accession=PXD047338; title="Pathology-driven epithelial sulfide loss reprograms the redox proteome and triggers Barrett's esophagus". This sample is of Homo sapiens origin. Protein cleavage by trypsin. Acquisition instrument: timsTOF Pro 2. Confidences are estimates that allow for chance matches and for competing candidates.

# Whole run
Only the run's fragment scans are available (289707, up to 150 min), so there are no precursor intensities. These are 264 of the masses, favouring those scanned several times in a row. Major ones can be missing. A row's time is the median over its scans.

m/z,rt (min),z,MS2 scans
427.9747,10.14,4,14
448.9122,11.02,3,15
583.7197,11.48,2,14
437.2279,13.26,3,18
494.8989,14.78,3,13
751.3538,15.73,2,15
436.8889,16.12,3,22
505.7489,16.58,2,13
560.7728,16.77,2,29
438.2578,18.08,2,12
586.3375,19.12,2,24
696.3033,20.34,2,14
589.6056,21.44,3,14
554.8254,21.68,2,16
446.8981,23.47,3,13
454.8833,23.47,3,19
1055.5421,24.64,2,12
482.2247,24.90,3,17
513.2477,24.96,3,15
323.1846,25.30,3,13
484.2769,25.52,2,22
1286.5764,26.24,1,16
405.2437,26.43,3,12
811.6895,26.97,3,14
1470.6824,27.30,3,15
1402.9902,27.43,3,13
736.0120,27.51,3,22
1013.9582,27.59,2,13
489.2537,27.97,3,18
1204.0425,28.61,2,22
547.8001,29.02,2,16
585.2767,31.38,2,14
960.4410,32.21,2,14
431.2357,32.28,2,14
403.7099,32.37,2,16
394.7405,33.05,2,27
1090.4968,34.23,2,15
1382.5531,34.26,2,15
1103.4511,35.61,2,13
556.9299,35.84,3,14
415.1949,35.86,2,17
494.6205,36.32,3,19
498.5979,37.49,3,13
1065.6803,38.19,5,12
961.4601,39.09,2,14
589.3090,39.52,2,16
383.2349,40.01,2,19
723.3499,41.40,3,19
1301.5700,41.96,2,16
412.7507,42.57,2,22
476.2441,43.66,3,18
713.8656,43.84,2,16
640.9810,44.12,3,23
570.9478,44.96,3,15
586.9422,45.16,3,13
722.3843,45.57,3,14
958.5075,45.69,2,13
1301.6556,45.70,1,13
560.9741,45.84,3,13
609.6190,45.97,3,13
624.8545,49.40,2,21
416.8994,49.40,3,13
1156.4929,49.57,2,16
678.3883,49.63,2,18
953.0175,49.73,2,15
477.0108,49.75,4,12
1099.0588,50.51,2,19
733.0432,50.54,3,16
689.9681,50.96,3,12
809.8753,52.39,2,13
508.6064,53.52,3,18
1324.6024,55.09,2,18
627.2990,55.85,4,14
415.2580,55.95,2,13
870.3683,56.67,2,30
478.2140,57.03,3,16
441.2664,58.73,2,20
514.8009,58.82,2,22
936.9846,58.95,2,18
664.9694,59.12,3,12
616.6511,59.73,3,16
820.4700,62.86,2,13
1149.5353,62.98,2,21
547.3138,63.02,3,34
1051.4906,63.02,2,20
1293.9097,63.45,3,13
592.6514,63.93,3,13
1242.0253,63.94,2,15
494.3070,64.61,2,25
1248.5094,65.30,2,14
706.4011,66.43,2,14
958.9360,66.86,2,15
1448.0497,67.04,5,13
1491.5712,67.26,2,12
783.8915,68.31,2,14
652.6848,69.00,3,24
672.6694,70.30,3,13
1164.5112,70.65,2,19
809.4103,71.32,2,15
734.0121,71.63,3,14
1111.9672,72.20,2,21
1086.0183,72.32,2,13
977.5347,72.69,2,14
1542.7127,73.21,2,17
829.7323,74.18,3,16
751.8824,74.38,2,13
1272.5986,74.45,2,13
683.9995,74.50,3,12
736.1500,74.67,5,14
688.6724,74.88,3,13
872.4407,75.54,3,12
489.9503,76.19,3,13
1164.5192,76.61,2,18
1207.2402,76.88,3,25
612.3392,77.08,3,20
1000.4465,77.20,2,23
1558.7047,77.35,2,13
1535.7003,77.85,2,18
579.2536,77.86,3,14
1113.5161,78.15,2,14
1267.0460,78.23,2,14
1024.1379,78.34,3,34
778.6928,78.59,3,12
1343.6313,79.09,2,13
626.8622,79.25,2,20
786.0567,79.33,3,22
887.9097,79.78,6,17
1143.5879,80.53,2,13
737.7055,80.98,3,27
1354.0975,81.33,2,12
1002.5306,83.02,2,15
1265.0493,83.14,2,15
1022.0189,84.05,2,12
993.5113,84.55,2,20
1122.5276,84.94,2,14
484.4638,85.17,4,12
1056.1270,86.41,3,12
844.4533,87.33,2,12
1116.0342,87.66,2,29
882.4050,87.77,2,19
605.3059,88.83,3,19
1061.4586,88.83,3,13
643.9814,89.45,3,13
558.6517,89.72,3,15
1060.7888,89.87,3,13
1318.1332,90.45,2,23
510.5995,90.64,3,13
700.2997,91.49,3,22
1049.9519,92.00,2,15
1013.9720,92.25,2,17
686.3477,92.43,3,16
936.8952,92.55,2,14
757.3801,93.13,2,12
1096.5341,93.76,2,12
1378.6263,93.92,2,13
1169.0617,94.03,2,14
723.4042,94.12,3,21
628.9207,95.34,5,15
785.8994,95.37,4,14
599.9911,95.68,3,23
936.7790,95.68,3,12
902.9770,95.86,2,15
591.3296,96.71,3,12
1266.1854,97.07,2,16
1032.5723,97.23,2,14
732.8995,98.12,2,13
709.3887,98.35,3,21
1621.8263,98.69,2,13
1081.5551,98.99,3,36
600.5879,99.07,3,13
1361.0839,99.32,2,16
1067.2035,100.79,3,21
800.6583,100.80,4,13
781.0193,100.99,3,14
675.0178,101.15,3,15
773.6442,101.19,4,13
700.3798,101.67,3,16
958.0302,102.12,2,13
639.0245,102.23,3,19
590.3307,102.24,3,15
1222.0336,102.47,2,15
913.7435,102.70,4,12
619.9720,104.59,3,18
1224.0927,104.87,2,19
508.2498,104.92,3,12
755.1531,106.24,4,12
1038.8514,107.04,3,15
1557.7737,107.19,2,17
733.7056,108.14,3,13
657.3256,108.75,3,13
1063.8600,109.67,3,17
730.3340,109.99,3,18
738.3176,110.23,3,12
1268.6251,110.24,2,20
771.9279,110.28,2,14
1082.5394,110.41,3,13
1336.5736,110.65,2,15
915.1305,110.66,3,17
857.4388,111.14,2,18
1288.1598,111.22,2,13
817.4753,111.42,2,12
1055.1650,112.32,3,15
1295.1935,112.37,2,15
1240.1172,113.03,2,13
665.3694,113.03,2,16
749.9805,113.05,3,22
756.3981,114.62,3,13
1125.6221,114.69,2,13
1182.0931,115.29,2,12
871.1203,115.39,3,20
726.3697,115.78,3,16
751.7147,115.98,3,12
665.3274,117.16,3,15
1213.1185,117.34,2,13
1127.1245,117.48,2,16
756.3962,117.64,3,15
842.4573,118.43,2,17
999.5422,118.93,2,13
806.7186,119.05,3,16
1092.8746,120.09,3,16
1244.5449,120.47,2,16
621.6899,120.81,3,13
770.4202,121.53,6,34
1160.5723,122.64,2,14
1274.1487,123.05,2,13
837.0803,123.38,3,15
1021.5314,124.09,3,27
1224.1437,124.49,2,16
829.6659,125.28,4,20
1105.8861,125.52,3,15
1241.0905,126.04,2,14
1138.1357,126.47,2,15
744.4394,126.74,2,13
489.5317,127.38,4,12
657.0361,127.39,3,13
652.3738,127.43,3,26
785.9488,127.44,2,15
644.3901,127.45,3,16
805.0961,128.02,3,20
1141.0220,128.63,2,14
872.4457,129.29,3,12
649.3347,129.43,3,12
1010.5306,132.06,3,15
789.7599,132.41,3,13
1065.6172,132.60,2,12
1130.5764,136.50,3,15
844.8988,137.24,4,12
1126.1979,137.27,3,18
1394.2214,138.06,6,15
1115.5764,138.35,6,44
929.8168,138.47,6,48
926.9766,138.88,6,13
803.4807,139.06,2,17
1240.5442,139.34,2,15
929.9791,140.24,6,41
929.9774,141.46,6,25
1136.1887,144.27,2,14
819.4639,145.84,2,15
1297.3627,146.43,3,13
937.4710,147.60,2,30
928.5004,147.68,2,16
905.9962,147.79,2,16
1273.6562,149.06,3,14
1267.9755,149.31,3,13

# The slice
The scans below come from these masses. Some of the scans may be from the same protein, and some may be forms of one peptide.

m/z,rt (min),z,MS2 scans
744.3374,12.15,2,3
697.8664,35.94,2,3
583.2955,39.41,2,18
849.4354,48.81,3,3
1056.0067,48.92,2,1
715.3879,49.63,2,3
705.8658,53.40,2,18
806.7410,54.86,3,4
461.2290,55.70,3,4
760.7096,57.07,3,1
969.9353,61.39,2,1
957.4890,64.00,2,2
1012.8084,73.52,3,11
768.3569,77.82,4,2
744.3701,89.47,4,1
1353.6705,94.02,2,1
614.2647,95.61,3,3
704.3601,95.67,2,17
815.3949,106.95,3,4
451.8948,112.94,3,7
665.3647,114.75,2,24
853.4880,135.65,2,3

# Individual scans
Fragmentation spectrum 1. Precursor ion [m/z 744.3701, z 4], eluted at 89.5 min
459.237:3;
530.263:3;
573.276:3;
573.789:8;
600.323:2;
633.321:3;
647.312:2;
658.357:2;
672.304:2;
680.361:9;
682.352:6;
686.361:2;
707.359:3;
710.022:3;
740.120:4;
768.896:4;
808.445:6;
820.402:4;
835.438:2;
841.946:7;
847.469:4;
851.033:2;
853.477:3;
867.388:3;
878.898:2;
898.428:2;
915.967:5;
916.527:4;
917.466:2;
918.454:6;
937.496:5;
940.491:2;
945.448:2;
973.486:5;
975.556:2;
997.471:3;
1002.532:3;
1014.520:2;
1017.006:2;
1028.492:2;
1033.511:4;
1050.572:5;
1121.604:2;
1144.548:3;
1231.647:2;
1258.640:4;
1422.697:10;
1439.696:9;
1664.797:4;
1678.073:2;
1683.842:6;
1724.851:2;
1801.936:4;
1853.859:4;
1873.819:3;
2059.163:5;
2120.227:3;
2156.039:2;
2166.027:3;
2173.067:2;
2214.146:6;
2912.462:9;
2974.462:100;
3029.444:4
Peak assignments: b8++ 459.237; b10++ 573.276; y6+ 680.361; precursor-NH3++++ 740.120; y7+ 808.445; y15++ 841.946; b8+ 917.466; y8+ 937.496; y9+ 1050.572; y10+ 1121.604; y20++ 1144.548; y13+ 1422.697; b12+ 1439.696; b15+ 1724.851; b16+ 1853.859; y19-NH3+ 2156.039; y19+ 2173.067; precursor+ 2974.462
Call: RVM[Oxidation]KGVDDLDFFIGDEAIEKPTYATK (confident, 99%)
Protein: Actin-related protein 3 (ACTR3, P61158)

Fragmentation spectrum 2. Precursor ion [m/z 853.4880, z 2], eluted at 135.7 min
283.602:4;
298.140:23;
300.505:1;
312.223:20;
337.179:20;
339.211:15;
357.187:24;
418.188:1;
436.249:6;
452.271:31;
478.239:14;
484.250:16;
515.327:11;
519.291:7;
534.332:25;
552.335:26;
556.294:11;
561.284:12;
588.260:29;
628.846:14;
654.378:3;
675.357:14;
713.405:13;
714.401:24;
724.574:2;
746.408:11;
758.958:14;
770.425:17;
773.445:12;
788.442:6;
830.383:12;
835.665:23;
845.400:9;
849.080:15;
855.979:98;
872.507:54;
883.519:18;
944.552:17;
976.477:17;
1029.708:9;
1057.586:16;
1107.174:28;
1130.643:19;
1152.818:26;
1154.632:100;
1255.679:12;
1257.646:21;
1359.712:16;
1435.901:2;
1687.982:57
Peak assignments: b5+ 552.335; y5+ 561.284; b7-NH3+ 746.408; y8+ 872.507; y10+ 1057.586; y11+ 1154.632; y12+ 1255.679
Call: [Gln->pyro-Glu]-QLLLTPNAVVIVEDAK (probable, 90%)
Protein: Unconventional myosin-Ic (MYO1C, O00159)

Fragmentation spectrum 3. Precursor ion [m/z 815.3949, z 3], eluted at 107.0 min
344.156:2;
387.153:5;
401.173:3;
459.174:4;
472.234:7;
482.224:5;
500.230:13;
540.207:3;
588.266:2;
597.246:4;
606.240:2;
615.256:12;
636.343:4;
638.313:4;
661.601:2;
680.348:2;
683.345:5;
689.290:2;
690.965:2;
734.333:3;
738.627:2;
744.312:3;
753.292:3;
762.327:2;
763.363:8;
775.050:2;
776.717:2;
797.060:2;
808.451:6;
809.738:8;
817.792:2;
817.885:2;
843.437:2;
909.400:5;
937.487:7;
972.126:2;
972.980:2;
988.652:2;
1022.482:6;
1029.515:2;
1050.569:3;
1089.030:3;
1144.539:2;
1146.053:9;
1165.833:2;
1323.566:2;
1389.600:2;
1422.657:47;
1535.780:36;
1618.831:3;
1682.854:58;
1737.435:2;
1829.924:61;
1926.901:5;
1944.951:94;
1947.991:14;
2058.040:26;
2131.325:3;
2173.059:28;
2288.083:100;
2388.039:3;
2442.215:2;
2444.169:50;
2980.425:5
Compared with scan 1, the neutral mass is about 530.29 Da lighter. Shared peaks include scan 1's y6+, y7+, y8+, y9+, y19+ and y20++. Shifted by that mass: that scan's b12+ to 909.400 (b8+ here), b16+ to 1323.566 (b12+ here).
Peak assignments: b4+ 387.153; a5+ 472.234; b5-H2O+ 482.224; b5+ 500.230; b6-H2O+ 597.246; b6+ 615.256; y6+ 680.348; y12++ 683.345; a7+ 734.333; b7-H2O+ 744.312; b7+ 762.327; y20+++ 763.363; y7+ 808.451; precursor-NH3+++ 809.738; b8+ 909.400; y8+ 937.487; y17++ 972.980; b9+ 1022.482; y18++ 1029.515; y9+ 1050.569; y20++ 1144.539; b12+ 1323.566; y14+ 1535.780; y15+ 1682.854; y16+ 1829.924; y17-H2O+ 1926.901; y17+ 1944.951; y18+ 2058.040; y19+ 2173.059; y20+ 2288.083; precursor+ 2444.169
Call: GVDDLDFFIGDEAIEKPTYATK (confident, 99%)
Protein: Actin-related protein 3 (ACTR3, P61158)

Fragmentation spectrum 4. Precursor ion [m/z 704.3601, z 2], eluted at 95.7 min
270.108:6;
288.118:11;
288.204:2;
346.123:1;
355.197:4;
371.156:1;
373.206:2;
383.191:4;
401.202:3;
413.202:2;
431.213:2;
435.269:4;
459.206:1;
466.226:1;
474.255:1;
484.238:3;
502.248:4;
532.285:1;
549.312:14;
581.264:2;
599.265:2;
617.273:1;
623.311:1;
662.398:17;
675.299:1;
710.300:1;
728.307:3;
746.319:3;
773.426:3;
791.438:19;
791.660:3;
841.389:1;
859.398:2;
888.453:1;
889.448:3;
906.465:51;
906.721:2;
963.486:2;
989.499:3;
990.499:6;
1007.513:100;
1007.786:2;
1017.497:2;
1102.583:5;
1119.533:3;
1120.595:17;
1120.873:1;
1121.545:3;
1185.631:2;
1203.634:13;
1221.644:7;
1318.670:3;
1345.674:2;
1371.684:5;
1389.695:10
Peak assignments: b3-H2O+ 270.108; b3+ 288.118; y2+ 288.204; internal TDE 346.123; a4+ 373.206; b4-H2O+ 383.191; b4+ 401.202; internal DTLT 431.213; y3+ 435.269; internal LTDE 459.206; a5+ 474.255; b5-H2O+ 484.238; b5+ 502.248; y4-NH3+ 532.285; y4+ 549.312; b6-H2O+ 599.265; b6+ 617.273; y5+ 662.398; b7-H2O+ 728.307; b7+ 746.319; y6-H2O+ 773.426; y6+ 791.438; b8-H2O+ 841.389; b8+ 859.398; y7-H2O+ 888.453; y7+ 906.465; y8-H2O+ 989.499; y8+ 1007.513; y9-H2O+ 1102.583; y9+ 1120.595; y10-H2O+ 1203.634; y10+ 1221.644; y11-H2O+ 1318.670
Call: ADTLTDEINFLR (confident, 99%)
Protein: Keratin, type II cytoskeletal 6A (KRT6A, P02538) (or a close relative), a common contaminant

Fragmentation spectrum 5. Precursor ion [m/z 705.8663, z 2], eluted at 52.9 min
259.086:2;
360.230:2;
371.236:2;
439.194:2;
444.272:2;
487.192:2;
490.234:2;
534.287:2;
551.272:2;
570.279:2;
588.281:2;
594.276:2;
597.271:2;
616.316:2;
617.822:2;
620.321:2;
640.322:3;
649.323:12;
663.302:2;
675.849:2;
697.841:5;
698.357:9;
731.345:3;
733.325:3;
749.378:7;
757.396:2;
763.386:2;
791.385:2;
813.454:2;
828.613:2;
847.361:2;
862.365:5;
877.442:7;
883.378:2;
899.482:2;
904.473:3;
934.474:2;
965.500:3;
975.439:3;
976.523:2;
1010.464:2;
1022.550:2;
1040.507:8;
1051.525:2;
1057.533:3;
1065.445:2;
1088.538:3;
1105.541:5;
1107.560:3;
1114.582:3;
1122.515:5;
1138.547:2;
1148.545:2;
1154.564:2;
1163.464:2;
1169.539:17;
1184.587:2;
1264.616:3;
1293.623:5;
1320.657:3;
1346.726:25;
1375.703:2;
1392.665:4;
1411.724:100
Peak assignments: y3+ 360.230; b3+ 371.236; y4-NH3+ 490.234; b4+ 534.287; y10-H2O++ 640.322; y10++ 649.323; y6+ 749.378; b6+ 791.385; y7+ 877.442; b7+ 904.473; y8+ 1040.507; b8+ 1051.525; y9-CH4SO+ 1105.541; b9-NH3+ 1148.545; y9+ 1169.539; b10+ 1264.616
Call: LKEYQELM[Oxidation]NVK (confident, 99%)
Protein: Keratin, type II cytoskeletal 6A (KRT6A, P02538) (or a close relative), a common contaminant

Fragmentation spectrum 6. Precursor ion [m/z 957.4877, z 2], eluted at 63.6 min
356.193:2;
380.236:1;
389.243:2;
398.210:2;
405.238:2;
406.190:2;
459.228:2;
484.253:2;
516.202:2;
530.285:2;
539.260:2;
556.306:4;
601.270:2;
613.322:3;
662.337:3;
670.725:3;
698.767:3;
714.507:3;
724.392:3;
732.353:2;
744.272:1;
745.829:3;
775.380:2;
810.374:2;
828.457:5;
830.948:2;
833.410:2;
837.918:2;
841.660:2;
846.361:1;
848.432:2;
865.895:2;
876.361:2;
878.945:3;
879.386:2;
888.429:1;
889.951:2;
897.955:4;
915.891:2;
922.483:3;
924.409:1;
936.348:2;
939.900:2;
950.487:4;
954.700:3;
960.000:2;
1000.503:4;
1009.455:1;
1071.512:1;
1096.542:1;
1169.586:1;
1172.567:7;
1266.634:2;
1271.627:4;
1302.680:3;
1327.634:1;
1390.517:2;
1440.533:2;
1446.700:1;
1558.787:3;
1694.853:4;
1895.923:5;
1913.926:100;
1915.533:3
Peak assignments: b5+ 356.193; b7+ 556.306; y5+ 613.322; b9-H2O+ 724.392; b20++ 897.955; b13+ 1000.503; y12+ 1172.567; y13+ 1271.627; y16+ 1558.787
Call: AIGGGLSSVGGGSSTIKYTTT (probable, 90%)
Protein: Keratin, type II cytoskeletal 6A (KRT6A, P02538) (or a close relative), a common contaminant

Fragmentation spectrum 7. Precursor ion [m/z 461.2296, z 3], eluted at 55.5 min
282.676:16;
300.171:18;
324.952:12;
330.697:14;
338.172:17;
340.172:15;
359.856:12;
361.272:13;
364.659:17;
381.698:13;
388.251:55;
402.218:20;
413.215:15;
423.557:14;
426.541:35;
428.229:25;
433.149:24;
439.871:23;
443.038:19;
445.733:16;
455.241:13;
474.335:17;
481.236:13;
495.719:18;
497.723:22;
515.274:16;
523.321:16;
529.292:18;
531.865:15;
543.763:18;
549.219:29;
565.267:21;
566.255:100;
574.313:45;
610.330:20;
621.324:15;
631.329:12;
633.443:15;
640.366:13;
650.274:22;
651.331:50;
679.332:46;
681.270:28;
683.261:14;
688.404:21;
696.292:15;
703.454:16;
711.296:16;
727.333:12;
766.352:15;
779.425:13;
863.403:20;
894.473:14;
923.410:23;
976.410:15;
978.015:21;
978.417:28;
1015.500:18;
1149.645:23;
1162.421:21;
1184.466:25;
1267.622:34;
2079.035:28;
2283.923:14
Peak assignments: none
Call: no reliable match

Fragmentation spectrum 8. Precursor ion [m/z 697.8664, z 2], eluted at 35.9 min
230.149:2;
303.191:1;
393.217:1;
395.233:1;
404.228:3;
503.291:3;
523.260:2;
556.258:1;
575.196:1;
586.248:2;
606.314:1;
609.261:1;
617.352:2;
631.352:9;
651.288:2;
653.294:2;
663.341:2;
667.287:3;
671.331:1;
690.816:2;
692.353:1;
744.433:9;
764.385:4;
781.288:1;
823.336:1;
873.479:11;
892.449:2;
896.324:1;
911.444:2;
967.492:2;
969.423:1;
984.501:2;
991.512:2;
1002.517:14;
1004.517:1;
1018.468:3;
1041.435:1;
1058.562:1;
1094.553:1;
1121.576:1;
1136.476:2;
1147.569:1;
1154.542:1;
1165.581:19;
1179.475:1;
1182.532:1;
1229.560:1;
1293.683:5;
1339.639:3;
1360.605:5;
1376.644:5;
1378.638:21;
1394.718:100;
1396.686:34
Peak assignments: b2+ 230.149; b3+ 393.217; y4+ 404.228; y5+ 503.291; y6+ 631.352; b5+ 651.288; y7+ 744.433; b6+ 764.385; y8+ 873.479; b7+ 892.449; y9-H2O+ 984.501; b8+ 991.512; y9+ 1002.517; y10-H2O+ 1147.569; y10+ 1165.581; y11+ 1293.683; precursor+ 1394.718
Call: TKYEELQVTAGR (confident, 99%)
Protein: Keratin, type II cytoskeletal 6A (KRT6A, P02538) (or a close relative), a common contaminant

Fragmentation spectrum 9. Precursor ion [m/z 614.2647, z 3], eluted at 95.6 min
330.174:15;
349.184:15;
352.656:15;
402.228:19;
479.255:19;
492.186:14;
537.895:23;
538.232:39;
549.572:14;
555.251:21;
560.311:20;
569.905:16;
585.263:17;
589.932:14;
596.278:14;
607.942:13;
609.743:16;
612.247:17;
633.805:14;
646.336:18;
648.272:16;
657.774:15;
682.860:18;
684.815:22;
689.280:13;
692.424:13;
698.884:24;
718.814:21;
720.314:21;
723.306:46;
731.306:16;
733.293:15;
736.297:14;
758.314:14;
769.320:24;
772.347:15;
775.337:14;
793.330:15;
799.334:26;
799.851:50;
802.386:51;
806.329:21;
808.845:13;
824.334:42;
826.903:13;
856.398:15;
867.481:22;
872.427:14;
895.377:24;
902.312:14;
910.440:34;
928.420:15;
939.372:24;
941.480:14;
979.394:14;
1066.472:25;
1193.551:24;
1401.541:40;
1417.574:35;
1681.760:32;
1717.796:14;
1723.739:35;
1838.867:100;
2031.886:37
Peak assignments: y14++ 799.851; y7-H2O+ 806.329; y7+ 824.334; y15++ 856.398; y8+ 895.377; b8-H2O+ 928.420
Call: ELTEEKESAFEFLSSA with an aluminium ion in place of three protons (+23.958 Da); the site is not settled (unlikely, 35%)
Protein: Malate dehydrogenase, cytoplasmic (MDH1, P40925), if the peptide is right

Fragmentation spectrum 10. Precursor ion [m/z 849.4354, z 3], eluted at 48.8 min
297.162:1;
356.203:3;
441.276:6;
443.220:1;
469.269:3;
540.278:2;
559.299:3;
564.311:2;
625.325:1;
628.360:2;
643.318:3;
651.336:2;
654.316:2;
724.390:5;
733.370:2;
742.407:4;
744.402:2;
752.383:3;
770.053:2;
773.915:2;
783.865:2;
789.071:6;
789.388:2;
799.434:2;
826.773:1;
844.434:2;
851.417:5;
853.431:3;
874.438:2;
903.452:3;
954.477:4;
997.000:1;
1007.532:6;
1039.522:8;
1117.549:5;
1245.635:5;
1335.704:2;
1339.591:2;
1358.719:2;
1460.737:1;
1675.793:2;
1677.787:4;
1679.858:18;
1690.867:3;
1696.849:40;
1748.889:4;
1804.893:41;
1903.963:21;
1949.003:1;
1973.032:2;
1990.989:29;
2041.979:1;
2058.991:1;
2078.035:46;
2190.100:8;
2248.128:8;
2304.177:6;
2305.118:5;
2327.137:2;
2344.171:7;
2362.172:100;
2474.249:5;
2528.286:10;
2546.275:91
Compared with scan 6, the neutral mass is about 632.32 Da heavier. Shifted by that mass: that scan's y5+ to 1245.635 (y11+ here), y12+ to 1804.893 (y18+ here), y13+ to 1903.963 (y19+ here).
Peak assignments: a6+ 441.276; b6+ 469.269; y5+ 564.311; b8-H2O+ 625.325; y6+ 651.336; b9-H2O+ 724.390; b9+ 742.407; y7+ 752.383; y14++ 773.915; b10+ 799.434; y8+ 853.431; y17++ 874.438; y9+ 954.477; y21++ 1039.522; y10+ 1117.549; y11+ 1245.635; y12+ 1358.719; y16+ 1690.867; y18+ 1804.893; y19+ 1903.963; y20+ 1990.989; y21+ 2078.035; y23+ 2248.128; y24+ 2305.118; y25-H2O+ 2344.171; y25+ 2362.172; precursor+ 2546.275
Call: AIGGGLSSVGGGSSTIKYTTTSSSSRK (confident, 99%)
Protein: Keratin, type II cytoskeletal 6A (KRT6A, P02538) (or a close relative), a common contaminant

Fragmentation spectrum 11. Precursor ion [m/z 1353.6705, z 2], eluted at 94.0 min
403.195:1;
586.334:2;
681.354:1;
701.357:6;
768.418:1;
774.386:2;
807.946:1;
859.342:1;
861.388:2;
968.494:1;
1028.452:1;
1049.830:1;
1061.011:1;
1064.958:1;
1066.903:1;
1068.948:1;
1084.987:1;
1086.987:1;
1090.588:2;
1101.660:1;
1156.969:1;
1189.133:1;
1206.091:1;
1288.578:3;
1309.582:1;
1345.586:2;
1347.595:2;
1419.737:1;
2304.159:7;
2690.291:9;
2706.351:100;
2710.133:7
Peak assignments: y5+ 586.334; y6+ 701.357; b10+ 861.388; y9+ 1090.588; b15+ 1288.578; precursor+ 2706.351
Call: AASTAPSSTSTPAASSAGLIYIDPSNLR (possible, 60%)
Protein: E3 ubiquitin-protein ligase UBR5 (UBR5, O95071), if the peptide is right

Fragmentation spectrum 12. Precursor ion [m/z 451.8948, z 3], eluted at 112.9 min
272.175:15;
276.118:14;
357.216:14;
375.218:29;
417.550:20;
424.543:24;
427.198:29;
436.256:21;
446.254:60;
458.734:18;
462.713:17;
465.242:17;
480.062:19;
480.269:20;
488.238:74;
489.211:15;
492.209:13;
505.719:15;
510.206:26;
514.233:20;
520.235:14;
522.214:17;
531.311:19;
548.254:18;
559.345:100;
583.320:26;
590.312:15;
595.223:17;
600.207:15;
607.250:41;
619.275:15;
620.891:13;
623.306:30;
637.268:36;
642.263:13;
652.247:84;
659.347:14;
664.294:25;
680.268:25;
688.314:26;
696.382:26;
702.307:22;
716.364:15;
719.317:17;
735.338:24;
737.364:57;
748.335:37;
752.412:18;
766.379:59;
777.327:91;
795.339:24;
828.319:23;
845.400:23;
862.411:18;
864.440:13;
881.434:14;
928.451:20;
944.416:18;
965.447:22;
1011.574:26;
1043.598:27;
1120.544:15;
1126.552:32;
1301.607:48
Peak assignments: y3-H2O+ 357.216; y3+ 375.218; y4+ 446.254; y5+ 559.345; b5+ 595.223; b7-H2O+ 777.327; b7+ 795.339; y10+ 1126.552
Call: NLDLDSIIAEVK plus an aluminium ion in place of three protons (+23.958 Da), site not determined (possible, 40%)
Protein: Keratin, type II cytoskeletal 6A (KRT6A, P02538) (or a close relative), a common contaminant, if the peptide is right

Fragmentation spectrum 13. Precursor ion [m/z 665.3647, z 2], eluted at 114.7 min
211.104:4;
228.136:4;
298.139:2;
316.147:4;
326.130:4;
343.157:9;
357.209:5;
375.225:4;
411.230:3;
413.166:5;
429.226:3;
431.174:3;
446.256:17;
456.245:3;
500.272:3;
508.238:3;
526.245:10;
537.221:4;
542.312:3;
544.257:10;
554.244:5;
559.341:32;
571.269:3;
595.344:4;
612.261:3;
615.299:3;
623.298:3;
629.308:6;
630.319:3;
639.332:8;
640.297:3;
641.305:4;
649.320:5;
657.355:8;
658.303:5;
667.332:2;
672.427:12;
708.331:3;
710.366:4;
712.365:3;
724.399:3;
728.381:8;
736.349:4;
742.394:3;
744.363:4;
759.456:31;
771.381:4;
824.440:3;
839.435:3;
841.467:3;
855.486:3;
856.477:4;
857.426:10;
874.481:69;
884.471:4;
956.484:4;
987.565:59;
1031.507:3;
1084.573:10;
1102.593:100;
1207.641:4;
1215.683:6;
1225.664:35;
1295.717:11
Peak assignments: b2-NH3+ 211.104; b2+ 228.136; internal LDS-H2O 298.139; internal LDS 316.147; b3-NH3+ 326.130; b3+ 343.157; y3-H2O+ 357.209; y3+ 375.225; y4-NH3+ 429.226; internal DLDS 431.174; y4+ 446.256; b4+ 456.245; y5-NH3+ 542.312; b5-NH3+ 554.244; y5+ 559.341; b5+ 571.269; b6-H2O+ 640.297; b6+ 658.303; y6+ 672.427; y7+ 759.456; b7+ 771.381; y8-H2O+ 856.477; y8+ 874.481; b8+ 884.471; y9+ 987.565; b10+ 1084.573; y10+ 1102.593; y11+ 1215.683
Call: NLDLDSIIAEVK (confident, 99%)
Protein: Keratin, type II cytoskeletal 6A (KRT6A, P02538) (or a close relative), a common contaminant

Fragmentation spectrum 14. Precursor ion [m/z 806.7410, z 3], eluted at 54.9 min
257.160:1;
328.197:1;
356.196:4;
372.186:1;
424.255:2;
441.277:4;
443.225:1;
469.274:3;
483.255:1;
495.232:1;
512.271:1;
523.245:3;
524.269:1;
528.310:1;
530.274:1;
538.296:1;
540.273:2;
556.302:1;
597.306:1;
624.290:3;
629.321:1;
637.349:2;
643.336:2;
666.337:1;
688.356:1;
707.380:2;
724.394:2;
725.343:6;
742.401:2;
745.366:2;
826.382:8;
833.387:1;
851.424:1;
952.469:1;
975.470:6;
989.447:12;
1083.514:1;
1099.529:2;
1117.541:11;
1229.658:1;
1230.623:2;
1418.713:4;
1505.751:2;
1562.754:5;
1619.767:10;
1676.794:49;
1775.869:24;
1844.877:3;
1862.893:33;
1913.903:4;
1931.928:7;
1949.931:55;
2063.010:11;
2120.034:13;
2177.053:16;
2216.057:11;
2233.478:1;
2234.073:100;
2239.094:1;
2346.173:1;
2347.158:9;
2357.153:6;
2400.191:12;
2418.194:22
Relative to scan 10, this peptide measures about 128.08 Da lighter. Shared peaks include that scan's b6+ and b9+. Shifted by that mass: scan 10's y6+ to 523.245 (y5+ here), y7+ to 624.290 (y6+ here), y8+ to 725.343 (y7+ here), y9+ to 826.382 (y8+ here), y10+ to 989.447 (y9+ here).
Peak assignments: a6+ 441.277; b6+ 469.274; y9++ 495.232; y5+ 523.245; a7+ 528.310; b7-H2O+ 538.296; b7+ 556.302; y6+ 624.290; b8+ 643.336; y12++ 666.337; b9-H2O+ 724.394; y7+ 725.343; b9+ 742.401; y24+++ 745.366; y8+ 826.382; y20++ 975.470; y9+ 989.447; y10-H2O+ 1099.529; y10+ 1117.541; y11+ 1230.623; y13+ 1418.713; y14+ 1505.751; y15+ 1562.754; y16+ 1619.767; y17+ 1676.794; y18+ 1775.869; y19-H2O+ 1844.877; y19+ 1862.893; y20-H2O+ 1931.928; y20+ 1949.931; y21+ 2063.010; y22+ 2120.034; y23+ 2177.053; y24-H2O+ 2216.057; y24+ 2234.073; y25+ 2347.158; precursor+ 2418.194
Call: AIGGGLSSVGGGSSTIKYTTTSSSSR (confident, 99%)
Protein: Keratin, type II cytoskeletal 6A (KRT6A, P02538) (or a close relative), a common contaminant

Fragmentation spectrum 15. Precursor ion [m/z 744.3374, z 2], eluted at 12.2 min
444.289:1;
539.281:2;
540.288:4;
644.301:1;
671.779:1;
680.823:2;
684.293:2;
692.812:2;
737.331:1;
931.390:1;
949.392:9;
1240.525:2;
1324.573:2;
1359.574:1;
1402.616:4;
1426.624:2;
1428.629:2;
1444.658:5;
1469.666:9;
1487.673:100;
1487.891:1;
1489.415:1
Peak assignments: y4+ 539.281; b6+ 644.301; b8-H2O+ 931.390; b8+ 949.392; b10+ 1240.525; precursor+ 1487.673
Call: SRAEAESW[Dioxidation]YQTK (possible, 40%)
Protein: Keratin, type II cytoskeletal 6A (KRT6A, P02538) (or a close relative), a common contaminant, if the peptide is right

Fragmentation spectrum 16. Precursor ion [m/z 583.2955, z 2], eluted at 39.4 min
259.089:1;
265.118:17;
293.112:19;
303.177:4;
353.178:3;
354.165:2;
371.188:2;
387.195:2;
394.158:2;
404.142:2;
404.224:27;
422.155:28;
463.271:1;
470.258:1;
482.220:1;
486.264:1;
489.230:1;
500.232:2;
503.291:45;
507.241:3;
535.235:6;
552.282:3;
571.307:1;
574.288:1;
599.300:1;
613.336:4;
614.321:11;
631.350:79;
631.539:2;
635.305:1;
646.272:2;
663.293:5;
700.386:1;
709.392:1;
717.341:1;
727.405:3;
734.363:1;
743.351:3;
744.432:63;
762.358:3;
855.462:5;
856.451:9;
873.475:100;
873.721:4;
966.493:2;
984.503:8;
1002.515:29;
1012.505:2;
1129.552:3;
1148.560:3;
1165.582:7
Against scan 8, this peptide measures about 229.14 Da lighter. Recurring here: that scan's y4+, y5+, y6+, y7+, y8+ and y9+. Shifted by that mass: scan 8's b5+ to 422.155 (b3+ here), b6+ to 535.235 (b4+ here), b7+ to 663.293 (b5+ here), b8+ to 762.358 (b6+ here).
Peak assignments: internal EE 259.089; a2+ 265.118; b2+ 293.112; y3+ 303.177; internal ELQ-H2O 353.178; internal ELQ 371.188; y4-NH3+ 387.195; a3+ 394.158; b3-H2O+ 404.142; y4+ 404.224; b3+ 422.155; internal ELQV 470.258; y5-NH3+ 486.264; internal EELQ 500.232; y5+ 503.291; a4+ 507.241; b4+ 535.235; precursor-H2O++ 574.288; y6-H2O+ 613.336; y6-NH3+ 614.321; y6+ 631.350; a5+ 635.305; b5-NH3+ 646.272; b5+ 663.293; y7-NH3+ 727.405; a6+ 734.363; y7+ 744.432; b6+ 762.358; y8-H2O+ 855.462; y8-NH3+ 856.451; y8+ 873.475; y9-H2O+ 984.503; y9+ 1002.515; precursor+ 1165.582
Call: YEELQVTAGR (confident, 99%)
Protein: Keratin, type II cytoskeletal 6A (KRT6A, P02538) (or a close relative), a common contaminant

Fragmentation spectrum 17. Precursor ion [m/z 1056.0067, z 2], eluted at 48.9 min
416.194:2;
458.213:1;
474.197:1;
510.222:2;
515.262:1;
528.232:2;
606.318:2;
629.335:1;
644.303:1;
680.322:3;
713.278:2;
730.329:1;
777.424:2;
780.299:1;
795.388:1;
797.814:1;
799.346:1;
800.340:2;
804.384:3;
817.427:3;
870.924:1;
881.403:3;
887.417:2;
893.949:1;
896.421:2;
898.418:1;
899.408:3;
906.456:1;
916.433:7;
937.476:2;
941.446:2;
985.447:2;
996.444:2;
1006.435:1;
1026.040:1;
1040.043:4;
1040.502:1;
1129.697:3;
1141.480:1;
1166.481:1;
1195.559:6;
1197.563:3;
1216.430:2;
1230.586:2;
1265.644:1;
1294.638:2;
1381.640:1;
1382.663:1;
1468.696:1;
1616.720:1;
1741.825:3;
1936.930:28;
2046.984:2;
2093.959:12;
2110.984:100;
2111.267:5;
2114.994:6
Peak assignments: y6+ 680.322; b8+ 730.329; b9-H2O+ 799.346; b9-NH3+ 800.340; y17++ 870.924; y8+ 881.403; b10-H2O+ 898.418; b10-NH3+ 899.408; b10+ 916.433; b11-H2O+ 985.447; y11+ 1195.559; b13+ 1230.586; y12+ 1294.638; y13+ 1381.640; y14+ 1468.696; b17-NH3+ 1616.720; y19+ 1936.930; precursor+ 2110.984
Call: SSPVSQGSSVSLNSNDSAM[Oxidation]LK (probable, 90%)
Protein: Signal-induced proliferation-associated 1-like protein 1 (SIPA1L1, O43166)

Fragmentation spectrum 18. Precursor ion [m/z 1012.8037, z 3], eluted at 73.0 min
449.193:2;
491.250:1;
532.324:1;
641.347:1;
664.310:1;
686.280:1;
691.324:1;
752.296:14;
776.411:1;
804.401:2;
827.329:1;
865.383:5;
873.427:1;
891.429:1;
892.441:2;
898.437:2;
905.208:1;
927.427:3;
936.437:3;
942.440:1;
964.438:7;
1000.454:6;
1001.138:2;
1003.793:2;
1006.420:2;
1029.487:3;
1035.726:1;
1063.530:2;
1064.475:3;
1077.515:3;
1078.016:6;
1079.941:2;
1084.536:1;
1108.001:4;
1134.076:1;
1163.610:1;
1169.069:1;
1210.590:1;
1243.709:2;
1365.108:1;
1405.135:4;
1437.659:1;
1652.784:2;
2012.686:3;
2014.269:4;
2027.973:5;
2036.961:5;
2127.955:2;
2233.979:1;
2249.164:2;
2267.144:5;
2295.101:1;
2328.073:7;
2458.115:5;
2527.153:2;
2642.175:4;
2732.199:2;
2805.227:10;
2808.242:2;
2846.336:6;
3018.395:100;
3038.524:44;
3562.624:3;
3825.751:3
Peak assignments: y6+ 752.296; y7+ 865.383; y8+ 964.438; y9+ 1063.530; b20-H2O++ 1077.515; b20-NH3++ 1078.016; b21-H2O++ 1134.076; b15-H2O+ 1652.784; b21-H2O+ 2267.144
Call: ALYD[Dehydrated]AELSQMQTHISDTSVVLSM[Oxidation]DNNR (unlikely, 5%); alternatively ALYDAELSQMQT[Dehydrated]HISDTSVVLSM[Oxidation]DNNR (unlikely, 5%); alternatively ALYDAELSQMQTHIS[Dehydrated]DTSVVLSM[Oxidation]DNNR (unlikely, 5%); alternatively ALYDAELS[Dehydrated]QMQTHISDTSVVLSM[Oxidation]DNNR (unlikely, 5%)
The peaks do not settle the modification site.
Protein: Keratin, type II cytoskeletal 6A (KRT6A, P02538) (or a close relative), a common contaminant, if the peptide is right

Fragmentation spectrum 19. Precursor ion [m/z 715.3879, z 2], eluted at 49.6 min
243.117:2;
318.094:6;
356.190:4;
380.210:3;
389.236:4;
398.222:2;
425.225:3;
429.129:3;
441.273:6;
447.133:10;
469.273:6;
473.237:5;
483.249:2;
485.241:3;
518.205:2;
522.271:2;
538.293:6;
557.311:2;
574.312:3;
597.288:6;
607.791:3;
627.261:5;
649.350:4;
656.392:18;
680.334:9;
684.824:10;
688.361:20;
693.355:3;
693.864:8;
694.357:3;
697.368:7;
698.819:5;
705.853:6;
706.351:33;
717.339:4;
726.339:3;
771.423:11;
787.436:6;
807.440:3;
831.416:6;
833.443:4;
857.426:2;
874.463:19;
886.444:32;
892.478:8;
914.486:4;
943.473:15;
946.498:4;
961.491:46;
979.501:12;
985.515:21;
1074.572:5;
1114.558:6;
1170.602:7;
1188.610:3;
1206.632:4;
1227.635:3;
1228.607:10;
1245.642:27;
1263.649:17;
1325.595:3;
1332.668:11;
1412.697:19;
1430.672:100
Peak assignments: b5+ 356.190; b6+ 469.273; b7-H2O+ 538.293; y6+ 574.312; y8+ 688.361; y9+ 787.436; y10-NH3+ 857.426; y10+ 874.463; y11-H2O+ 943.473; y11+ 961.491; y12+ 1074.572; y13-NH3+ 1114.558; y14-H2O+ 1170.602; y14+ 1188.610; y15-H2O+ 1227.635; y15-NH3+ 1228.607; y15+ 1245.642
Call: AIGGGLSSVGGGSST[Dehydrated]IK (unlikely, 15%); alternatively AIGGGLSSVGGGS[Dehydrated]STIK (unlikely, 10%); alternatively AIGGGLSSVGGGSS[Dehydrated]TIK (unlikely, 10%)
The peaks do not settle the modification site.
Protein: Keratin, type II cytoskeletal 6A (KRT6A, P02538) (or a close relative), a common contaminant, if the peptide is right

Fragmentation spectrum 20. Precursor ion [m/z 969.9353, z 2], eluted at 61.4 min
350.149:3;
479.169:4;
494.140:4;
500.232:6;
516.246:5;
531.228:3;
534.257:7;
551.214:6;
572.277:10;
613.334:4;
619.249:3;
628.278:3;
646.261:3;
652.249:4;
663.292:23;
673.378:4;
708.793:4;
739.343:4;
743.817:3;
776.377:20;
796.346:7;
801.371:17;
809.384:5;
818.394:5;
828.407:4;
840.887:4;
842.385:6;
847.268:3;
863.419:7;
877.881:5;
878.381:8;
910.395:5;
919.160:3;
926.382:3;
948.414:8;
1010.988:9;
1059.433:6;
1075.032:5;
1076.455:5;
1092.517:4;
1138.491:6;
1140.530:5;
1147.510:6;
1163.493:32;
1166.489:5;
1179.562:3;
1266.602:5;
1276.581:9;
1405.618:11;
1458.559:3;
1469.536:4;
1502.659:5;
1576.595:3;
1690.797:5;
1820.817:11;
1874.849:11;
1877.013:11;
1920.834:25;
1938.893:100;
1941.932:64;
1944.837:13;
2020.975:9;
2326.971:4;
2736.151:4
Peak assignments: b5-H2O+ 516.246; b5+ 534.257; y5+ 572.277; b6+ 663.292; b7+ 776.377; y14++ 796.346; y7+ 801.371; b14++ 809.384; b8+ 863.419; y15++ 877.881; y15++ isotope 878.381; b16++ 910.395; y8+ 948.414; y9-NH3+ 1059.433; y9+ 1076.455; b10+ 1138.491; y10+ 1163.493; y11+ 1276.581; y12+ 1405.618
Call: ALYDAELSQM[Oxidation]QTHISDT (confident, 99%)
Protein: Keratin, type II cytoskeletal 6A (KRT6A, P02538) (or a close relative), a common contaminant

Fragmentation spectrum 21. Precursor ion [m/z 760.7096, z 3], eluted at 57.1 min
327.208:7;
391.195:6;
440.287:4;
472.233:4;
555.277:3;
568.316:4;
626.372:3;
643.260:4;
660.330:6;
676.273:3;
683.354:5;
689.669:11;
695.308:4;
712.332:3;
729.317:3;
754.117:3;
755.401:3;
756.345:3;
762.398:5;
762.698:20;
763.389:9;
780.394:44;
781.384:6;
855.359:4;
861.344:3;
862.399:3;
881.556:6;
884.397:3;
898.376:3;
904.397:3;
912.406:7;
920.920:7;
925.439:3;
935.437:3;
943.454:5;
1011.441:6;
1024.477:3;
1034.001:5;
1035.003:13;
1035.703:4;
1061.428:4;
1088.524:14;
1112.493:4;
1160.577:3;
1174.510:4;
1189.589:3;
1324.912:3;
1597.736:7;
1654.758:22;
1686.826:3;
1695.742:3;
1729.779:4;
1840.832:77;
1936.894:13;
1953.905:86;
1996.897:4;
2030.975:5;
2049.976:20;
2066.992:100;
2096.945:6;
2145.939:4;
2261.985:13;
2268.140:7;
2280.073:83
Peak assignments: b3+ 327.208; b4+ 440.287; y8++ 472.233; y5+ 568.316; b5+ 626.372; b12-H2O++ 660.330; y6+ 683.354; y18+++ 689.669; y7-H2O+ 762.398; y7+ 780.394; y16-NH3++ 912.406; y16++ 920.920; y8-H2O+ 925.439; y8+ 943.454; y18++ 1034.001; y14+ 1597.736; y15+ 1654.758; y16+ 1840.832; y17-NH3+ 1936.894; y17+ 1953.905; y18-NH3+ 2049.976; y18+ 2066.992
Call: NVIIWGNHSSTQYPDVNHAK (probable, 90%)
Protein: Malate dehydrogenase, cytoplasmic (MDH1, P40925)

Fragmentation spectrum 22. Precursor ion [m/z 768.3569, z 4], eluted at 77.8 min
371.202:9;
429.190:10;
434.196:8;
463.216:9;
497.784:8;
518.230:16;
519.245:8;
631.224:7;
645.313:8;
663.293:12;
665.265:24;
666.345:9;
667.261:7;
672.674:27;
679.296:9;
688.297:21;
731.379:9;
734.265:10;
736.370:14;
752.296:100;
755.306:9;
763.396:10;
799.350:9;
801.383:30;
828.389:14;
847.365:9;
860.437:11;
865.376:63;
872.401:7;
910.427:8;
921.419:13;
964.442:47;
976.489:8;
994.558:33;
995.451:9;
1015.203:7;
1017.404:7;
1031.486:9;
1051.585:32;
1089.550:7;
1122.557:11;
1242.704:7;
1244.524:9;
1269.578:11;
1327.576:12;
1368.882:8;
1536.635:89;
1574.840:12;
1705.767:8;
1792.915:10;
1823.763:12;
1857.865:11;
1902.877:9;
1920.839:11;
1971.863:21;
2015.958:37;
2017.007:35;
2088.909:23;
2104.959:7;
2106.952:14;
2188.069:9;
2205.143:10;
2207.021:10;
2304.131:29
Peak assignments: b4+ 463.216; y4+ 518.230; b6+ 663.293; y5+ 665.265; y6-CH4SO+ 688.297; y6+ 752.296; y7-CH4SO+ 801.383; y7-H2O+ 847.365; y7+ 865.376; y8+ 964.442; b18-H2O++ 995.451; b17+ 1920.839; b19+ 2106.952
Call: ALYDAELSQM[Oxidation]QTHISDTSVVLSM[Oxidation]DNNR (unlikely, 35%)
Protein: Keratin, type II cytoskeletal 6A (KRT6A, P02538) (or a close relative), a common contaminant, if the peptide is right

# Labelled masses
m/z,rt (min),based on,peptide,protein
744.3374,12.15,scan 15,SRAEAESW[Dioxidation]YQTK (only a guess),"KRT6A (or a close relative), a contaminant, if the peptide is right"
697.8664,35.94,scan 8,TKYEELQVTAGR,"KRT6A (or a close relative), a contaminant"
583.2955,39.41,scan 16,YEELQVTAGR,"KRT6A (or a close relative), a contaminant"
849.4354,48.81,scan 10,AIGGGLSSVGGGSSTIKYTTTSSSSRK,"KRT6A (or a close relative), a contaminant"
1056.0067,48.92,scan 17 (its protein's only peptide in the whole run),SSPVSQGSSVSLNSNDSAM[Oxidation]LK,SIPA1L1 (rests on one peptide)
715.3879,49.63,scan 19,AIGGGLSSVGGGSST[Dehydrated]IK (only a guess),"KRT6A (or a close relative), a contaminant, if the peptide is right"
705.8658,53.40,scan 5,LKEYQELM[Oxidation]NVK,"KRT6A (or a close relative), a contaminant"
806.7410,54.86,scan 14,AIGGGLSSVGGGSSTIKYTTTSSSSR,"KRT6A (or a close relative), a contaminant"
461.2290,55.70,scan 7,unknown,-
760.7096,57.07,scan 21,NVIIWGNHSSTQYPDVNHAK,MDH1
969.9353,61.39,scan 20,ALYDAELSQM[Oxidation]QTHISDT,"KRT6A (or a close relative), a contaminant"
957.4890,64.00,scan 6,AIGGGLSSVGGGSSTIKYTTT,"KRT6A (or a close relative), a contaminant"
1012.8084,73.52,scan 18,ALYD[Dehydrated]AELSQMQTHISDTSVVLSM[Oxidation]DNNR (only a guess),"KRT6A (or a close relative), a contaminant, if the peptide is right"
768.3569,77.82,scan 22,ALYDAELSQM[Oxidation]QTHISDTSVVLSM[Oxidation]DNNR (only a guess),"KRT6A (or a close relative), a contaminant, if the peptide is right"
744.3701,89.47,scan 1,RVM[Oxidation]KGVDDLDFFIGDEAIEKPTYATK,ACTR3
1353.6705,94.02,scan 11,AASTAPSSTSTPAASSAGLIYIDPSNLR (uncertain),"UBR5, if the peptide is right"
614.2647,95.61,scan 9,"ELTEEKESAFEFLSSA plus an aluminium ion in place of three protons (+23.958 Da), site not determined (only a guess)","MDH1, if the peptide is right"
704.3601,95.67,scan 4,ADTLTDEINFLR,"KRT6A (or a close relative), a contaminant"
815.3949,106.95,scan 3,GVDDLDFFIGDEAIEKPTYATK,ACTR3
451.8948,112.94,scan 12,NLDLDSIIAEVK + an aluminium ion in place of three protons (+23.958 Da) (site open) (only a guess),"KRT6A (or a close relative), a contaminant, if the peptide is right"
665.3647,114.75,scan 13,NLDLDSIIAEVK,"KRT6A (or a close relative), a contaminant"
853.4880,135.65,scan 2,[Gln->pyro-Glu]-QLLLTPNAVVIVEDAK,MYO1C

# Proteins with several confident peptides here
- Scans 1 and 3: 2 peptides of Actin-related protein 3 (ACTR3, P61158). These scans cover residues 50-75 of its 418 residues.
- Scans 4, 5, 6, 8, 10, 13, 14, 16 and 20: 9 peptides of Keratin, type II cytoskeletal 6A (KRT6A, P02538), a common contaminant. These scans cover residues 288-316, 327-338, 358-369, 445-455 and 534-560 of its 564 residues. Each could also come from a close relative. Scans 12, 15, 18, 19 and 22 may belong here too.